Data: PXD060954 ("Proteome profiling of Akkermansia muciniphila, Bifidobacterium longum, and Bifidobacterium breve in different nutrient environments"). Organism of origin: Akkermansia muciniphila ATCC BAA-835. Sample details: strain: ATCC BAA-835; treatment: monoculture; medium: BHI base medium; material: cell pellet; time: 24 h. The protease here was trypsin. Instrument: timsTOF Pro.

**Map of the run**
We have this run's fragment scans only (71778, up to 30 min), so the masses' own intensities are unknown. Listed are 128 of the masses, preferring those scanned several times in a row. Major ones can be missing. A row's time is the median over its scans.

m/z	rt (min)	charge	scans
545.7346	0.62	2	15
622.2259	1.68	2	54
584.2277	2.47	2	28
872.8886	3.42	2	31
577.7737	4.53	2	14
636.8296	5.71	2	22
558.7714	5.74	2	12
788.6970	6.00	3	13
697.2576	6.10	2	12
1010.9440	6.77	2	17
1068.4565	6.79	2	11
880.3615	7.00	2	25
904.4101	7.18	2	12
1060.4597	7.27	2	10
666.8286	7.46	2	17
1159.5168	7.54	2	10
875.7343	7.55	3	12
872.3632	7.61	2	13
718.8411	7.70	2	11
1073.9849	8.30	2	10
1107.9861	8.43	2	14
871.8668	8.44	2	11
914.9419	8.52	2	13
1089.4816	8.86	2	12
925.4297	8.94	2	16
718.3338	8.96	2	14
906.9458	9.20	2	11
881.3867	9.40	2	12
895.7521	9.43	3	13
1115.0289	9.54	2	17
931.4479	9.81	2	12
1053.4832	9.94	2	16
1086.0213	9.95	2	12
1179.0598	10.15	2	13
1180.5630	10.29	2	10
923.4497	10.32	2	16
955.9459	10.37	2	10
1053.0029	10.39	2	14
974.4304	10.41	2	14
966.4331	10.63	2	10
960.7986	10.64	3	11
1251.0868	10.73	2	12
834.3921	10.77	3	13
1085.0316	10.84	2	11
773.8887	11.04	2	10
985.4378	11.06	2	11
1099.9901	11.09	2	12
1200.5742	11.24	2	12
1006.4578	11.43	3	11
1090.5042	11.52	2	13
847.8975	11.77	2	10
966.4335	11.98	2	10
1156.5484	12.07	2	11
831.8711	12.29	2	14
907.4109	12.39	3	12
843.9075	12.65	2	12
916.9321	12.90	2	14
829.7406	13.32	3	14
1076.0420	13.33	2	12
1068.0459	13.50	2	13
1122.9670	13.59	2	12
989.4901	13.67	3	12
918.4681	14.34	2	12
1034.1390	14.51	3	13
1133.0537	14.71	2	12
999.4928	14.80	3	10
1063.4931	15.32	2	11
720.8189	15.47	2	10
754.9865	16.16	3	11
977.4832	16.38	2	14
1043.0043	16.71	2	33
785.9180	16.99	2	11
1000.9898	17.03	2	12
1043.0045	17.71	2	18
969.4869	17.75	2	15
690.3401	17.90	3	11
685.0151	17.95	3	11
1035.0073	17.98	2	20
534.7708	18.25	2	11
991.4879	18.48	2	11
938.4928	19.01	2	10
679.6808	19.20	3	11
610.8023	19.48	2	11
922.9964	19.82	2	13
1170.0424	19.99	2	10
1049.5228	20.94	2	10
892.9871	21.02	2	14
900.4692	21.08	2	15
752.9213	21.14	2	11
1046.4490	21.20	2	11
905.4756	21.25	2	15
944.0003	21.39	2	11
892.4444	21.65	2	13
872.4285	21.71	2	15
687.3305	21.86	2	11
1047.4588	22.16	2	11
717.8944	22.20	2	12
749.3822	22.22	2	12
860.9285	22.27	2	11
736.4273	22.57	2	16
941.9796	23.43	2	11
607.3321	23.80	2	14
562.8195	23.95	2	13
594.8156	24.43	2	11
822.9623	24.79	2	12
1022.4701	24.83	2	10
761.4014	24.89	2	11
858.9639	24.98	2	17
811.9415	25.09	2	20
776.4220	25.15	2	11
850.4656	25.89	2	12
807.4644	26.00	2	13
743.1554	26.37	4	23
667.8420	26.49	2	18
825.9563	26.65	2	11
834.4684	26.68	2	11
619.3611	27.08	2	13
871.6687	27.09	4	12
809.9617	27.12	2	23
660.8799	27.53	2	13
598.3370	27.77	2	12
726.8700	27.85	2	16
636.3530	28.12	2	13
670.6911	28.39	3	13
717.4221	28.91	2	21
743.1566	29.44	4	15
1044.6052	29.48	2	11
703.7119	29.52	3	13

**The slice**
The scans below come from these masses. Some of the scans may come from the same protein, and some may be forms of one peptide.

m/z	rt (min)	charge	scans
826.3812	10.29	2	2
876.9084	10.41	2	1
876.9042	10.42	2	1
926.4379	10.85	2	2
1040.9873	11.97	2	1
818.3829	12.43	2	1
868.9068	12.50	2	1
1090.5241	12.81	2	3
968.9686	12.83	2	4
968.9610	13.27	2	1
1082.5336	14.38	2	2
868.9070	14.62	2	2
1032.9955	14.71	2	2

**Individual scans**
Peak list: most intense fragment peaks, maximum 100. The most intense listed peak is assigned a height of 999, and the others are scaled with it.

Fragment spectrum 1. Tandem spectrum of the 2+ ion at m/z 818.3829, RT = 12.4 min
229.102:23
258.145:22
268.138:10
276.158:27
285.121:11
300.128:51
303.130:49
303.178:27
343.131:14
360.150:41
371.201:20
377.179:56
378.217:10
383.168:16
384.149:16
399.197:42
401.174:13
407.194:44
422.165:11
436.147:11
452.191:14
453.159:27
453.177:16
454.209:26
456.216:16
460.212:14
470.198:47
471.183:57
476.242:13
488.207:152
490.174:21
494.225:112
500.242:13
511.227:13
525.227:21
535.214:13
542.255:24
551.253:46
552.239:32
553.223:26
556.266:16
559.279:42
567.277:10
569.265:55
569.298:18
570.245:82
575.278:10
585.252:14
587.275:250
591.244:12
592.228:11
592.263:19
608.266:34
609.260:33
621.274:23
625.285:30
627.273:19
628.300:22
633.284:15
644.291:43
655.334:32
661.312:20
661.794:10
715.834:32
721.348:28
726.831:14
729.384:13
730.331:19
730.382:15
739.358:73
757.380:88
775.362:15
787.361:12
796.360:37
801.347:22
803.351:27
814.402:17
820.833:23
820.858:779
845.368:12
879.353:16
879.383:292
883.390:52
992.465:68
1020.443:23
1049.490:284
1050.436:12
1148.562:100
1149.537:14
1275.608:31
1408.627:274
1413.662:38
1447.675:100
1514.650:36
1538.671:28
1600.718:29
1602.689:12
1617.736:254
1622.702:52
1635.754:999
Explained peaks: y3 at 407.19, y4 at 494.23, y8 at 879.38, y9 at 992.47, y10 at 1049.49, y11 at 1148.56, y14 at 1447.68, b3 at 303.13, b4 at 360.15, b5 at 488.21, b6 at 587.28, b7 at 644.29, b8 at 757.38, b9 at 814.40, y2-18 at 258.15, y5-18 at 575.28, y14-17(2+) at 715.83, b3-18 at 285.12, b5-18 at 470.20, b5-17 at 471.18, b6-18 at 569.27, b6-17 at 570.25, b7-17 at 627.27, a5 at 460.21, a6 at 559.28, a8 at 729.38, parent at 1635.75, int. NGQ at 300.13, int. NGQV at 399.20, int. TNGQ at 401.17
Proposed sequence: STNGQVGIGDNVSMEK
Confidence: 98%
Alternative assignments: none found
Source protein: Outer membrane autotransporter barrel domain protein (Amuc_0687, B2UPY9)

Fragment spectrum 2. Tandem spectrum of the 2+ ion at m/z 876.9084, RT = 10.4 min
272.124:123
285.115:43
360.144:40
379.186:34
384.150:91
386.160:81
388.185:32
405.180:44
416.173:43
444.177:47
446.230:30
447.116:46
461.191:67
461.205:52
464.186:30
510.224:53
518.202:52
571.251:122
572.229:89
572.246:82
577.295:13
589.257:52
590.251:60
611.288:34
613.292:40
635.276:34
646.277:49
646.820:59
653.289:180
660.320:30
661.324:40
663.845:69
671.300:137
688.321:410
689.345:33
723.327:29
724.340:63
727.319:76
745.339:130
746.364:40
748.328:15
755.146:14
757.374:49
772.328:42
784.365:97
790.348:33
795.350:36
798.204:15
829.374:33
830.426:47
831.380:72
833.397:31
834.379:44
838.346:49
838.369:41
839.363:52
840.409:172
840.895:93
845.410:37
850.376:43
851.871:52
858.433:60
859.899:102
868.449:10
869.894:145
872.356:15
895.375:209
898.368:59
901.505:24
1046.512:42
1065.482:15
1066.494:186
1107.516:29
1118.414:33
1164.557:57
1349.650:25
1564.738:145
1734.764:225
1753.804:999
Explained peaks: y4 at 510.22, y6 at 723.33, y7 at 838.37, y8 at 895.38, y10 at 1065.48, y11 at 1164.56, y12(2+) at 646.82, y13 at 1349.65, y15 at 1564.74, b5 at 461.21, b6 at 589.26, b7 at 688.32, b8 at 745.34, b9 at 858.43, y3-18 at 405.18, y8-64 at 831.38, b3-18 at 272.12, b4-18 at 386.16, b5-17 at 444.18, b6-18 at 571.25, b6-17 at 572.23, b7-17 at 671.30, b9-18 at 840.41
Proposed sequence: TSTNGQVGIGDNVSM[+15.9949]EK
Confidence: 99%
Alternative assignments: none found
Source protein: Outer membrane autotransporter barrel domain protein (Amuc_0687, B2UPY9)

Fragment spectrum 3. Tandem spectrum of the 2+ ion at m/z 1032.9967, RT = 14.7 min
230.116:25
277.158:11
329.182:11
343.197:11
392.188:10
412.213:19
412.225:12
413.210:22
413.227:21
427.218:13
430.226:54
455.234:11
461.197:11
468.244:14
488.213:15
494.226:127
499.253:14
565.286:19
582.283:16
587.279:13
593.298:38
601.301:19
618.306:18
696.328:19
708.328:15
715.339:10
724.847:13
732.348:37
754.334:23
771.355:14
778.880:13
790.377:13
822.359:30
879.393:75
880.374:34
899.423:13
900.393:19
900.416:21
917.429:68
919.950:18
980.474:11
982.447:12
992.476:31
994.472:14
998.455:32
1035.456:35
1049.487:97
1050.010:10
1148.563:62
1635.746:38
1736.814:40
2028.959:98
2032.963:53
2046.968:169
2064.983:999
Relative to scan 1, the neutral mass is about 429.23 Da heavier. Recurring here: that scan's y4, y8, y9, y10 and y11. Shifted by that mass: that scan's b3 to 732.35 (b8 here), b5 to 917.43 (b10 here).
Explained peaks: y4 at 494.23, y5 at 593.30, y7 at 822.36, y8 at 879.39, y9 at 992.48, y10 at 1049.49, y11 at 1148.56, y16 at 1635.75, y17 at 1736.81, b3 at 230.12, b4 at 329.18, b5 at 430.23, b7 at 618.31, b8 at 732.35, b10 at 917.43, b5-18 at 412.23, b6-18 at 499.25, b8-17 at 715.34, b9-18 at 771.36, b10-18 at 899.42, b10-17 at 900.42, parent at 2064.98
Proposed sequence: GATVTSTNGQVGIGDNVSMEK
Confidence: 99%
Alternative assignments: none found
Source protein: Outer membrane autotransporter barrel domain protein (Amuc_0687, B2UPY9)

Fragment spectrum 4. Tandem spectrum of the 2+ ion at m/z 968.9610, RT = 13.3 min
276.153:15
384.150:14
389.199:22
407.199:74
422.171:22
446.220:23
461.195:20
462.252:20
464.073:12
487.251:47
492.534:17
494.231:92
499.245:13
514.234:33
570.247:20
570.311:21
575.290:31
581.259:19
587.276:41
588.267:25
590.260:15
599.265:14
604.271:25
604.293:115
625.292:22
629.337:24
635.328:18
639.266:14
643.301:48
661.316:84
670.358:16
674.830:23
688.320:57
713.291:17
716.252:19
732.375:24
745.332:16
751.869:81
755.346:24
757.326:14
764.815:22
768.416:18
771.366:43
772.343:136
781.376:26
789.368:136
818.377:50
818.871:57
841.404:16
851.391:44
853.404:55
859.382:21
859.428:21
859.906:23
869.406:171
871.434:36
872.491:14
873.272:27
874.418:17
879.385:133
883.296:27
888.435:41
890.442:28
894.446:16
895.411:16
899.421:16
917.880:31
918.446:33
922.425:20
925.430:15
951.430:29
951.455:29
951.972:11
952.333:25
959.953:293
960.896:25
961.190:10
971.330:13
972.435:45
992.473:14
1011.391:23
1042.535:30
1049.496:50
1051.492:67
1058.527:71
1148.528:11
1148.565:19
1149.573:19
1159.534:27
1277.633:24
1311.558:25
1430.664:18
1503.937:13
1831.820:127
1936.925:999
Compared with scan 3, this peptide measures about 128.07 Da lighter. Recurring here: that scan's y4, y8, y9, y10 and y11. Moved by the same mass: scan 3's b10 to 789.37 (b8 here).
Explained peaks: y2 at 276.15, y3 at 407.20, y4 at 494.23, y8 at 879.39, y9 at 992.47, y10 at 1049.50, y11 at 1148.57, y16(2+) at 818.38, y18(2+) at 918.45, b4 at 389.20, b6 at 604.29, b7 at 661.32, b8 at 789.37, b9 at 888.44, b11 at 1058.53, y5-18 at 575.29, y14-17 at 1430.66, y17-18(2+) at 859.91, b6-17 at 587.28, b7-18 at 643.30, b8-18 at 771.37, b8-17 at 772.34, parent-18(2+) at 959.95, parent at 1936.93, y16(2+) 13C at 818.87, y11 13C at 1149.57
Proposed sequence: TVTSTNGQVGIGDNVSMEK
Confidence: 99%
Alternative assignments: none found
Source protein: Outer membrane autotransporter barrel domain protein (Amuc_0687, B2UPY9)

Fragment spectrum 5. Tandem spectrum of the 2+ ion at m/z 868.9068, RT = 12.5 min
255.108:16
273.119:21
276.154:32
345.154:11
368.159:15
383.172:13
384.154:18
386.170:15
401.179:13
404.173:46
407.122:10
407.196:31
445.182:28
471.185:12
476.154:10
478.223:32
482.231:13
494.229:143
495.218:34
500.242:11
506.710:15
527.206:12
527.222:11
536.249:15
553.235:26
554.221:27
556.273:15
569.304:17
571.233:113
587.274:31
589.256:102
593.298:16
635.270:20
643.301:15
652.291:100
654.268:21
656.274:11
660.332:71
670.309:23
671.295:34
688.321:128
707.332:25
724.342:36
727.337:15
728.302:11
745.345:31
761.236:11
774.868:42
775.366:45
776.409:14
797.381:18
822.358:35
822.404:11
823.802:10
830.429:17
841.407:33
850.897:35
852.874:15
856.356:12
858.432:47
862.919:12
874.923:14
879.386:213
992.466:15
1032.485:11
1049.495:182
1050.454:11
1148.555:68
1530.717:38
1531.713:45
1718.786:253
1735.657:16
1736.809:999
Relative to scan 2, the neutral mass is about 16.00 Da lighter. The peaks in common include scan 2's b6, b7, b8 and b9. Moved by the same mass: scan 2's y4 to 494.23, y6 to 707.33, y7 to 822.36, y8 to 879.39, y10 to 1049.50.
Explained peaks: y2 at 276.15, y3 at 407.20, y4 at 494.23, y5 at 593.30, y6 at 707.33, y7 at 822.36, y8 at 879.39, y9 at 992.47, y10 at 1049.50, y11 at 1148.56, y14(2+) at 724.34, y15(2+) at 774.87, b4 at 404.17, b6 at 589.26, b7 at 688.32, b8 at 745.35, b9 at 858.43, y10-17 at 1032.49, y15-18 at 1530.72, y15-17 at 1531.71, b4-18 at 386.17, b7-18 at 670.31, b7-17 at 671.30, b8-18 at 727.34, b9-17 at 841.41, a7 at 660.33, a9 at 830.43, parent at 1736.81, int. TNG-18 at 255.11, int. TNG at 273.12, int. TNGQ at 401.18, y15(2+) 13C at 775.37
Proposed sequence: TSTNGQVGIGDNVSMEK
Confidence: 99%
Alternative assignments: none found
Source protein: Outer membrane autotransporter barrel domain protein (Amuc_0687, B2UPY9)

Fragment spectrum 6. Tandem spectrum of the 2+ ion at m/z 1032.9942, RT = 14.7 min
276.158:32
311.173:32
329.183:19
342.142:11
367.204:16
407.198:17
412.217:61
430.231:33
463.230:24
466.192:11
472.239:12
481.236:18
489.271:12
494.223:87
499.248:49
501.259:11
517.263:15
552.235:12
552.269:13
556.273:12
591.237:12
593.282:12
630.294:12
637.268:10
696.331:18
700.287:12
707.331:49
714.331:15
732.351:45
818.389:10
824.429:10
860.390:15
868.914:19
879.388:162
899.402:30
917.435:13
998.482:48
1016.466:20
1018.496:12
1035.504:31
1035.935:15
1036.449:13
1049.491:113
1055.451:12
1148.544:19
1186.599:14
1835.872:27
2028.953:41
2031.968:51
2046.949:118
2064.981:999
Same precursor as scan 3 and at about the same time. The peaks in common include scan 3's b4, b5, b8, b10, y4, y8, y10 and y11.
Explained peaks: y2 at 276.16, y3 at 407.20, y4 at 494.22, y6 at 707.33, y8 at 879.39, y10 at 1049.49, y11 at 1148.54, y16(2+) at 818.39, y17(2+) at 868.91, y18 at 1835.87, b4 at 329.18, b5 at 430.23, b6 at 517.26, b8 at 732.35, b10 at 917.44, b13 at 1186.60, y12-17(2+) at 630.29, y17-17(2+) at 860.39, b4-18 at 311.17, b5-18 at 412.22, b6-18 at 499.25, b8-18 at 714.33, b11-18 at 998.48, a6 at 489.27, parent at 2064.98
Proposed sequence: GATVTSTNGQVGIGDNVSMEK
Confidence: 99%
Alternative assignments: none found
Source protein: Outer membrane autotransporter barrel domain protein (Amuc_0687, B2UPY9)

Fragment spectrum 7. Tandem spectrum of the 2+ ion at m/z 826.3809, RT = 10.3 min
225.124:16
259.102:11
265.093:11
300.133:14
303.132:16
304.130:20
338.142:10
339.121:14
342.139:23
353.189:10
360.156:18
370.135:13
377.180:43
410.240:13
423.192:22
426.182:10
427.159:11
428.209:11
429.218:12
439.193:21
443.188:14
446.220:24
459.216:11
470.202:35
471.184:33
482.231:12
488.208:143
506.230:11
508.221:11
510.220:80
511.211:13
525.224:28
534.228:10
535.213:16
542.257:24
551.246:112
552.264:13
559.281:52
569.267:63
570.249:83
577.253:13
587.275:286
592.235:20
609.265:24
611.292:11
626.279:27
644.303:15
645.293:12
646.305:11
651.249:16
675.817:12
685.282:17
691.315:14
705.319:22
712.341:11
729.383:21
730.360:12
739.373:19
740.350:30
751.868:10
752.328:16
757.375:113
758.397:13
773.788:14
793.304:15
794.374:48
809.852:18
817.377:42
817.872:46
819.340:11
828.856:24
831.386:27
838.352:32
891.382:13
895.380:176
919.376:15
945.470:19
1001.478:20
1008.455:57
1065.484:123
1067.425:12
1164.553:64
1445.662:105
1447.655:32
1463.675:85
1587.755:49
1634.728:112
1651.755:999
Against scan 1, this peptide measures about 16.00 Da heavier. Recurring here: scan 1's b3, b4, b5, b6, b7 and b8. Shifted by that mass: scan 1's y3 to 423.19, y4 to 510.22, y8 to 895.38, y9 to 1008.46, y10 to 1065.48.
Explained peaks: y3 at 423.19, y4 at 510.22, y7 at 838.35, y8 at 895.38, y9 at 1008.46, y10 at 1065.48, y11 at 1164.55, y14 at 1463.68, b3 at 303.13, b4 at 360.16, b5 at 488.21, b6 at 587.28, b7 at 644.30, b8 at 757.38, y4-64 at 446.22, y6-18 at 705.32, y8-64 at 831.39, y8-18(2+) at 439.19, y14-18 at 1445.66, b4-18 at 342.14, b5-18 at 470.20, b5-17 at 471.18, b6-18 at 569.27, b6-17 at 570.25, b7-18 at 626.28, b8-18 at 739.37, b8-17 at 740.35, a6 at 559.28, a8 at 729.38, parent-18(2+) at 817.38, parent-17(2+) at 817.87, parent at 1651.76
Proposed sequence: STNGQVGIGDNVSM[+15.9949]EK
Confidence: 99%
Alternative assignments: none found
Source protein: Outer membrane autotransporter barrel domain protein (Amuc_0687, B2UPY9)

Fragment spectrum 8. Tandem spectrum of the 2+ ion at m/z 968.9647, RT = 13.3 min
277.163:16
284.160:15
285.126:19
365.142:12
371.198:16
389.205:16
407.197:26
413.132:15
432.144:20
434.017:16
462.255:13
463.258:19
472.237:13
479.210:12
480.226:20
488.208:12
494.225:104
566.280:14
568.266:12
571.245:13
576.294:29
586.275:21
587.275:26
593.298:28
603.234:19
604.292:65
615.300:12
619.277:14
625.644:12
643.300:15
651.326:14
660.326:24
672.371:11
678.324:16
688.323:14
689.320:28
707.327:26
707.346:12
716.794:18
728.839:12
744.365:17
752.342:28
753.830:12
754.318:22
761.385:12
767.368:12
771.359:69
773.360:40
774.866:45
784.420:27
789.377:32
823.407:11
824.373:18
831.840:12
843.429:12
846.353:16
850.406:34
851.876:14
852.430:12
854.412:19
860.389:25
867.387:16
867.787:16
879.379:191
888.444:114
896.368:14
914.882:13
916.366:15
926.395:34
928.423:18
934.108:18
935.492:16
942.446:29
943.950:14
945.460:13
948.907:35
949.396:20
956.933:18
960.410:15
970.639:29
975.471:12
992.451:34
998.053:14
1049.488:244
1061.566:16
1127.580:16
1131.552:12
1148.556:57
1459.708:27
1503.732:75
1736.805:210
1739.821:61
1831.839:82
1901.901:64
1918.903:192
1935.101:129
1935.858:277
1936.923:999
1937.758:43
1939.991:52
The same precursor as scan 4 and at about the same time. Recurring here: that scan's b6, b8, b9, y3, y4, y8, y10 and y11.
Explained peaks: y3 at 407.20, y4 at 494.23, y5 at 593.30, y6 at 707.35, y8 at 879.38, y10 at 1049.49, y11 at 1148.56, y15(2+) at 774.87, y17 at 1736.81, b4 at 389.21, b6 at 604.29, b8 at 789.38, b9 at 888.44, b10 at 945.46, y6-18 at 689.32, y11-17 at 1131.55, y11-17(2+) at 566.28, y17-17(2+) at 860.39, b3-18 at 284.16, b4-18 at 371.20, b5-18 at 472.24, b6-18 at 586.28, b6-17 at 587.28, b7-18 at 643.30, b8-18 at 771.36, b10-17 at 928.42, a6 at 576.29, parent at 1936.92
Proposed sequence: TVTSTNGQVGIGDNVSMEK
Confidence: 99%
Alternative assignments: none found
Source protein: Outer membrane autotransporter barrel domain protein (Amuc_0687, B2UPY9)

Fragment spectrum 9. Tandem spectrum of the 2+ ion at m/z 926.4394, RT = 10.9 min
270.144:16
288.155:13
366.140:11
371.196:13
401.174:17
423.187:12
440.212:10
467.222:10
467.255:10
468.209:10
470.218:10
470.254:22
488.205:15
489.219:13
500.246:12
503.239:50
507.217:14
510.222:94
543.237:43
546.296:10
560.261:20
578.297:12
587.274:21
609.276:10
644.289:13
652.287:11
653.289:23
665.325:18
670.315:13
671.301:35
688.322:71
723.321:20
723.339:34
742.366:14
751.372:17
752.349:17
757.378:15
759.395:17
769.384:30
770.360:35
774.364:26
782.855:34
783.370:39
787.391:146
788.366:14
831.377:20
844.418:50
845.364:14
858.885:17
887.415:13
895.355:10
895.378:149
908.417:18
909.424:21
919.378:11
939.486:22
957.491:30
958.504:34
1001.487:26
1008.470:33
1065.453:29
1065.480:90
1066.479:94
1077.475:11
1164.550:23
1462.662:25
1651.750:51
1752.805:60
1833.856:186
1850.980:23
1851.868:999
Compared with scan 2, the neutral mass is about 99.06 Da heavier. The peaks in common include scan 2's y4, y6, y8, y10 and y11. Moved by the same mass: that scan's b5 to 560.26 (b6 here), b6 to 688.32 (b7 here), b7 to 787.39 (b8 here), b8 to 844.42 (b9 here), b9 to 957.49 (b10 here).
Explained peaks: y3 at 423.19, y4 at 510.22, y6 at 723.34, y8 at 895.38, y9 at 1008.47, y10 at 1065.48, y11 at 1164.55, y15(2+) at 782.86, y16 at 1651.75, y17 at 1752.81, b3 at 288.16, b5 at 503.24, b6 at 560.26, b7 at 688.32, b8 at 787.39, b9 at 844.42, b10 at 957.49, y8-64 at 831.38, y10-64 at 1001.49, y15-17(2+) at 774.36, b3-18 at 270.14, b4-18 at 371.20, b6-17 at 543.24, b7-18 at 670.32, b7-17 at 671.30, b8-18 at 769.38, b8-17 at 770.36, b10-18 at 939.49, a8 at 759.40, parent at 1851.87, int. TNGQ at 401.17, y10 13C at 1066.48
Proposed sequence: VTSTNGQVGIGDNVSM[+15.9949]EK
Confidence: 99%
Alternative assignments: none found
Source protein: Outer membrane autotransporter barrel domain protein (Amuc_0687, B2UPY9)

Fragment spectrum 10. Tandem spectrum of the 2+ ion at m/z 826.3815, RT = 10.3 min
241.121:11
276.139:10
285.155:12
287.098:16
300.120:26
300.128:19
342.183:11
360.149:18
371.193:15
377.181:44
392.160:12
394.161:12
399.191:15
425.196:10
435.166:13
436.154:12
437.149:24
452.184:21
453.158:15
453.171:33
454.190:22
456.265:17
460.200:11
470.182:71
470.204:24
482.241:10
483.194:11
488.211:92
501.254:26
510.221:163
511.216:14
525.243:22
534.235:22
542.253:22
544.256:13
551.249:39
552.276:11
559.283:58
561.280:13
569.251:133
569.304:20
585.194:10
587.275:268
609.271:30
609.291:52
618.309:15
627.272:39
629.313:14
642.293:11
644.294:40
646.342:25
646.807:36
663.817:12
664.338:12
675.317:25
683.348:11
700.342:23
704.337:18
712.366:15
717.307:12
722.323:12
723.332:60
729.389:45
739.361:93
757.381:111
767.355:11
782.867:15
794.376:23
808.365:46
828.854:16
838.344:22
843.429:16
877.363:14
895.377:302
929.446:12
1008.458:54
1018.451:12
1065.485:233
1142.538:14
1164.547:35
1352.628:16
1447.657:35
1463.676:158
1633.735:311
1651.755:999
The same precursor as scan 7 and at about the same time. The peaks in common include that scan's b7, b8, y4, y8, y9, y10, y11 and y14.
Explained peaks: y4 at 510.22, y5 at 609.29, y6 at 723.33, y8 at 895.38, y9 at 1008.46, y10 at 1065.49, y11 at 1164.55, y12(2+) at 646.81, y13(2+) at 675.32, y14 at 1463.68, y15(2+) at 782.87, b4 at 360.15, b5 at 488.21, b6 at 587.28, b7 at 644.29, b8 at 757.38, b12 at 1142.54, y8-18 at 877.36, b5-18 at 470.20, b7-17 at 627.27, b8-18 at 739.36, a6 at 559.28, a8 at 729.39, parent-64(2+) at 794.38, parent at 1651.76, int. GQV at 285.16, int. GDN at 287.10, int. NGQ at 300.13
Proposed sequence: STNGQVGIGDNVSM[+15.9949]EK
Confidence: 99%
Alternative assignments: none found
Source protein: Outer membrane autotransporter barrel domain protein (Amuc_0687, B2UPY9)

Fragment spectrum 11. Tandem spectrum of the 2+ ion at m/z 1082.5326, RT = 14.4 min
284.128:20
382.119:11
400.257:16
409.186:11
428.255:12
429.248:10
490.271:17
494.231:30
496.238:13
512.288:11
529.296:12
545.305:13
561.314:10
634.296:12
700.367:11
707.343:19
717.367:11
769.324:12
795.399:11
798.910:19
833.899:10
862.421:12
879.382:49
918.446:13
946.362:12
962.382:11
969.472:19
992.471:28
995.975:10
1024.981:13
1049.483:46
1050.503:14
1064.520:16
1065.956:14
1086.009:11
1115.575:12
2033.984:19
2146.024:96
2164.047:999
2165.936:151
Compared with scan 3, the neutral mass is about 99.07 Da heavier. Recurring here: that scan's y4, y8, y9 and y10. Shifted by that mass: scan 3's b4 to 428.26 (b5 here), b5 to 529.30 (b6 here), b7 to 717.37 (b8 here).
Explained peaks: y4 at 494.23, y6 at 707.34, y8 at 879.38, y9 at 992.47, y10 at 1049.48, y18(2+) at 918.45, b5 at 428.26, b6 at 529.30, b8 at 717.37, b12 at 1115.58, y20-17(2+) at 995.98, a5 at 400.26, parent at 2164.05
Proposed sequence: VGATVTSTNGQVGIGDNVSMEK
Confidence: 90%
Alternative assignments: none found
Source protein: Outer membrane autotransporter barrel domain protein (Amuc_0687, B2UPY9)

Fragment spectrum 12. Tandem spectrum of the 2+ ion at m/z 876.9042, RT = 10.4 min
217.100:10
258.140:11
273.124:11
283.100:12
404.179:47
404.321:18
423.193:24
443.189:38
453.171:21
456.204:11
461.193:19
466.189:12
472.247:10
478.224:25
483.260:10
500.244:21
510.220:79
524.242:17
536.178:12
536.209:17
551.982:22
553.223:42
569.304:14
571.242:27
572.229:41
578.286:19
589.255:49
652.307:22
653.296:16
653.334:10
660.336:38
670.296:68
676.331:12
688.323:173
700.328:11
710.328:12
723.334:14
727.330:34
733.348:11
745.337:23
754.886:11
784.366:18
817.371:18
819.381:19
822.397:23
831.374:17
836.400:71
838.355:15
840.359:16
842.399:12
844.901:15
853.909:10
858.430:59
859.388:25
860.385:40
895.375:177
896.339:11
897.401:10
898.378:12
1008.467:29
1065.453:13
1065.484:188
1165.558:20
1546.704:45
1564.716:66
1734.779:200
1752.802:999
The same precursor as scan 2 and at about the same time. The peaks in common include that scan's b8, b9, y4, y6, y7, y8, y10 and y15.
Explained peaks: y3 at 423.19, y4 at 510.22, y6 at 723.33, y7 at 838.36, y8 at 895.38, y9 at 1008.47, y10 at 1065.48, y15 at 1564.72, b4 at 404.18, b5 at 461.19, b6 at 589.26, b7 at 688.32, b8 at 745.34, b9 at 858.43, y2-18 at 258.14, y10-18(2+) at 524.24, y15-18 at 1546.70, y16-18(2+) at 817.37, b5-18 at 443.19, b6-18 at 571.24, b6-17 at 572.23, b8-18 at 727.33, parent-64(2+) at 844.90, parent at 1752.80
Proposed sequence: TSTNGQVGIGDNVSM[+15.9949]EK
Confidence: 99%
Alternative assignments: none found
Source protein: Outer membrane autotransporter barrel domain protein (Amuc_0687, B2UPY9)

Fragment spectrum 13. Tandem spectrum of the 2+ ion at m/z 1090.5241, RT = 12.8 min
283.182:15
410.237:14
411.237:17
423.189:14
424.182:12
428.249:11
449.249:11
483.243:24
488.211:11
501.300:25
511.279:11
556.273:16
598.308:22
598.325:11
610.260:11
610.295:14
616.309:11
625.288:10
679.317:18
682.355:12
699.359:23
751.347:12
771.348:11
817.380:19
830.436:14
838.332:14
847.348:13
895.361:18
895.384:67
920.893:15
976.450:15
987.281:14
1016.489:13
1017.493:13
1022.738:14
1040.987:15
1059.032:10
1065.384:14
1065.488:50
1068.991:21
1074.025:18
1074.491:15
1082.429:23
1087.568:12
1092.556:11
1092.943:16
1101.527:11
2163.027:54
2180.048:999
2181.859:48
Relative to scan 11, this peptide measures about 15.98 Da heavier. Recurring here: scan 11's b5. Shifted by that mass: that scan's y8 to 895.38, y10 to 1065.49.
Explained peaks: y3 at 423.19, y8 at 895.38, y10 at 1065.49, y21(2+) at 1040.99, b5 at 428.25, b11 at 1016.49, y16-18(2+) at 817.38, b5-18 at 410.24, b6-18 at 511.28, b7-18 at 598.33, b8-18 at 699.36, parent at 2180.05, b11 13C at 1017.49
Proposed sequence: VGATVTSTNGQVGIGDNVSM[+15.9949]EK
Confidence: 90%
Alternative assignments: none found
Source protein: Outer membrane autotransporter barrel domain protein (Amuc_0687, B2UPY9)

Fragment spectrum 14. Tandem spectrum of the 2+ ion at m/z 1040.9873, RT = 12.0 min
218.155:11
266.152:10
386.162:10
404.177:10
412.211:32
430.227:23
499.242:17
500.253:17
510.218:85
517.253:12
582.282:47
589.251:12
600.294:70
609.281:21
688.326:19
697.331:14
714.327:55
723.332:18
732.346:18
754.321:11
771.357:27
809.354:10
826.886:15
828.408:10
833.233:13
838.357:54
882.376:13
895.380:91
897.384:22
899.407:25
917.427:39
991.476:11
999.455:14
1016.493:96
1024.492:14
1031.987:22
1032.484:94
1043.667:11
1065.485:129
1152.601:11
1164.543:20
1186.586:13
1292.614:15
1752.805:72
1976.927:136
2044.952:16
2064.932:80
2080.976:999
Against scan 3, the neutral mass is about 15.98 Da heavier. Recurring here: that scan's b5, b8 and b10. Shifted by that mass: that scan's y4 to 510.22, y5 to 609.28, y7 to 838.36, y8 to 895.38, y10 to 1065.49.
Explained peaks: y4 at 510.22, y5 at 609.28, y6 at 723.33, y7 at 838.36, y8 at 895.38, y10 at 1065.49, y11 at 1164.54, y12 at 1292.61, y17 at 1752.81, b5 at 430.23, b6 at 517.25, b8 at 732.35, b10 at 917.43, b11 at 1016.49, b13 at 1186.59, b5-18 at 412.21, b6-18 at 499.24, b7-18 at 600.29, b8-18 at 714.33, b9-18 at 771.36, b10-18 at 899.41, b11-17 at 999.46, parent-18(2+) at 1031.99, parent-17(2+) at 1032.48, parent at 2080.98, int. GDNV at 386.16, int. TSTN at 404.18
Proposed sequence: GATVTSTNGQVGIGDNVSM[+15.9949]EK
Confidence: 99%
Alternative assignments: none found
Source protein: Outer membrane autotransporter barrel domain protein (Amuc_0687, B2UPY9)

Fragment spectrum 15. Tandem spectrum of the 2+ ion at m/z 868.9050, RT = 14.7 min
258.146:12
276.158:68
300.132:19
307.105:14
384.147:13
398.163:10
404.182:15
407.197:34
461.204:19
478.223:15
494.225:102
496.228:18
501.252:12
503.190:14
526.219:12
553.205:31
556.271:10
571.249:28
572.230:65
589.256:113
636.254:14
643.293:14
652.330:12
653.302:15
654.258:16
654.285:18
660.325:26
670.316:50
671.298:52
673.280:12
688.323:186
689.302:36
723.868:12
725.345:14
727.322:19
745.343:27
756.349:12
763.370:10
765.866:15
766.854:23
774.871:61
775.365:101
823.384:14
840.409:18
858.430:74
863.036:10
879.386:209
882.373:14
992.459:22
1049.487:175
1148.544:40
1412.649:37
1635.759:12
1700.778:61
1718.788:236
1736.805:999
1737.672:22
Same precursor as scan 5, but 2 min later. The peaks in common include scan 5's y2, y3, y4, y8, y9, y10, y11 and y15(2+).
Explained peaks: y2 at 276.16, y3 at 407.20, y4 at 494.23, y8 at 879.39, y9 at 992.46, y10 at 1049.49, y11 at 1148.54, y15(2+) at 774.87, y16 at 1635.76, b4 at 404.18, b5 at 461.20, b6 at 589.26, b7 at 688.32, b8 at 745.34, b9 at 858.43, y2-18 at 258.15, y15-18(2+) at 765.87, b6-18 at 571.25, b6-17 at 572.23, b7-18 at 670.32, b7-17 at 671.30, b9-18 at 840.41, a7 at 660.33, parent at 1736.81, int. NGQ at 300.13
Proposed sequence: TSTNGQVGIGDNVSMEK
Confidence: 99%
Alternative assignments: none found
Source protein: Outer membrane autotransporter barrel domain protein (Amuc_0687, B2UPY9)

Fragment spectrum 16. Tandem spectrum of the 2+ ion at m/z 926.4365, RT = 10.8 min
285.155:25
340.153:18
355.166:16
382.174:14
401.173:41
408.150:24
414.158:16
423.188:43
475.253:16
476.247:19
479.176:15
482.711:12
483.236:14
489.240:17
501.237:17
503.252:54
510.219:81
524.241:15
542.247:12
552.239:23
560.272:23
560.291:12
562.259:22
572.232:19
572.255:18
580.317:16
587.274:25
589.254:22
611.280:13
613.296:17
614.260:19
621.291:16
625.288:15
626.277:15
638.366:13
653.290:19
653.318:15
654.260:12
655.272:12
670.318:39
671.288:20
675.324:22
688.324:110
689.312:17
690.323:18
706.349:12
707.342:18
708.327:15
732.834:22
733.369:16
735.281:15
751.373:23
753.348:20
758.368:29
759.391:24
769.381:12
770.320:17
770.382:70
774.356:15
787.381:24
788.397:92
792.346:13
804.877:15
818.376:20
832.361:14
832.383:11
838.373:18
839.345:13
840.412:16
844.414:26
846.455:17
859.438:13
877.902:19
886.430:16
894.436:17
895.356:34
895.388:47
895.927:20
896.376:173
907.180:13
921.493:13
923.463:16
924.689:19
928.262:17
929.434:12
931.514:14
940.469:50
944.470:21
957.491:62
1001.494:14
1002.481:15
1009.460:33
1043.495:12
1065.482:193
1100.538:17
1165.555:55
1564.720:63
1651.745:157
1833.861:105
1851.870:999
The same precursor as scan 9 and at about the same time. The peaks in common include scan 9's b8, b9, b10, y3, y4, y8, y10 and y16.
Explained peaks: y3 at 423.19, y4 at 510.22, y7 at 838.37, y8 at 895.39, y10 at 1065.48, y13(2+) at 675.32, y15 at 1564.72, y16 at 1651.75, b5 at 503.25, b6 at 560.27, b7 at 688.32, b8 at 787.38, b9 at 844.41, b10 at 957.49, y9-64 at 944.47, y10-18(2+) at 524.24, y15-17(2+) at 774.36, b6-18 at 542.25, b7-18 at 670.32, b7-17 at 671.29, b8-18 at 769.38, b8-17 at 770.38, b10-17 at 940.47, parent-64(2+) at 894.44, parent at 1851.87, int. GQV at 285.16
Proposed sequence: VTSTNGQVGIGDNVSM[+15.9949]EK
Confidence: 99%
Alternative assignments: none found
Source protein: Outer membrane autotransporter barrel domain protein (Amuc_0687, B2UPY9)

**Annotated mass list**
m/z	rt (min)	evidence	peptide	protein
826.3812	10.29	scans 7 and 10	STNGQVGIGDNVSM[+15.9949]EK	Outer membrane autotransporter barrel domain protein (B2UPY9)
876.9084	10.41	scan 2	TSTNGQVGIGDNVSM[+15.9949]EK	Outer membrane autotransporter barrel domain protein (B2UPY9)
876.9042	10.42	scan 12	TSTNGQVGIGDNVSM[+15.9949]EK	Outer membrane autotransporter barrel domain protein (B2UPY9)
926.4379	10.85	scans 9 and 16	VTSTNGQVGIGDNVSM[+15.9949]EK	Outer membrane autotransporter barrel domain protein (B2UPY9)
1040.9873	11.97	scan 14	GATVTSTNGQVGIGDNVSM[+15.9949]EK	Outer membrane autotransporter barrel domain protein (B2UPY9)
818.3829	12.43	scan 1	STNGQVGIGDNVSMEK	Outer membrane autotransporter barrel domain protein (B2UPY9)
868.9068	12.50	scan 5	TSTNGQVGIGDNVSMEK	Outer membrane autotransporter barrel domain protein (B2UPY9)
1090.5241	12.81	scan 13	VGATVTSTNGQVGIGDNVSM[+15.9949]EK	Outer membrane autotransporter barrel domain protein (B2UPY9)
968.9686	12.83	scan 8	TVTSTNGQVGIGDNVSMEK	Outer membrane autotransporter barrel domain protein (B2UPY9)
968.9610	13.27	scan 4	TVTSTNGQVGIGDNVSMEK	Outer membrane autotransporter barrel domain protein (B2UPY9)
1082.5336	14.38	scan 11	VGATVTSTNGQVGIGDNVSMEK	Outer membrane autotransporter barrel domain protein (B2UPY9)
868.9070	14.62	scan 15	TSTNGQVGIGDNVSMEK	Outer membrane autotransporter barrel domain protein (B2UPY9)
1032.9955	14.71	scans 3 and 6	GATVTSTNGQVGIGDNVSMEK	Outer membrane autotransporter barrel domain protein (B2UPY9)

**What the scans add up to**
- Scans 1, 2, 3, 4, 5, 6, 7, 8, 9, 10, 11, 12, 13, 14, 15 and 16: 6 peptides of Outer membrane autotransporter barrel domain protein (Amuc_0687, B2UPY9). These scans cover residues 145-166 of its 1044 residues.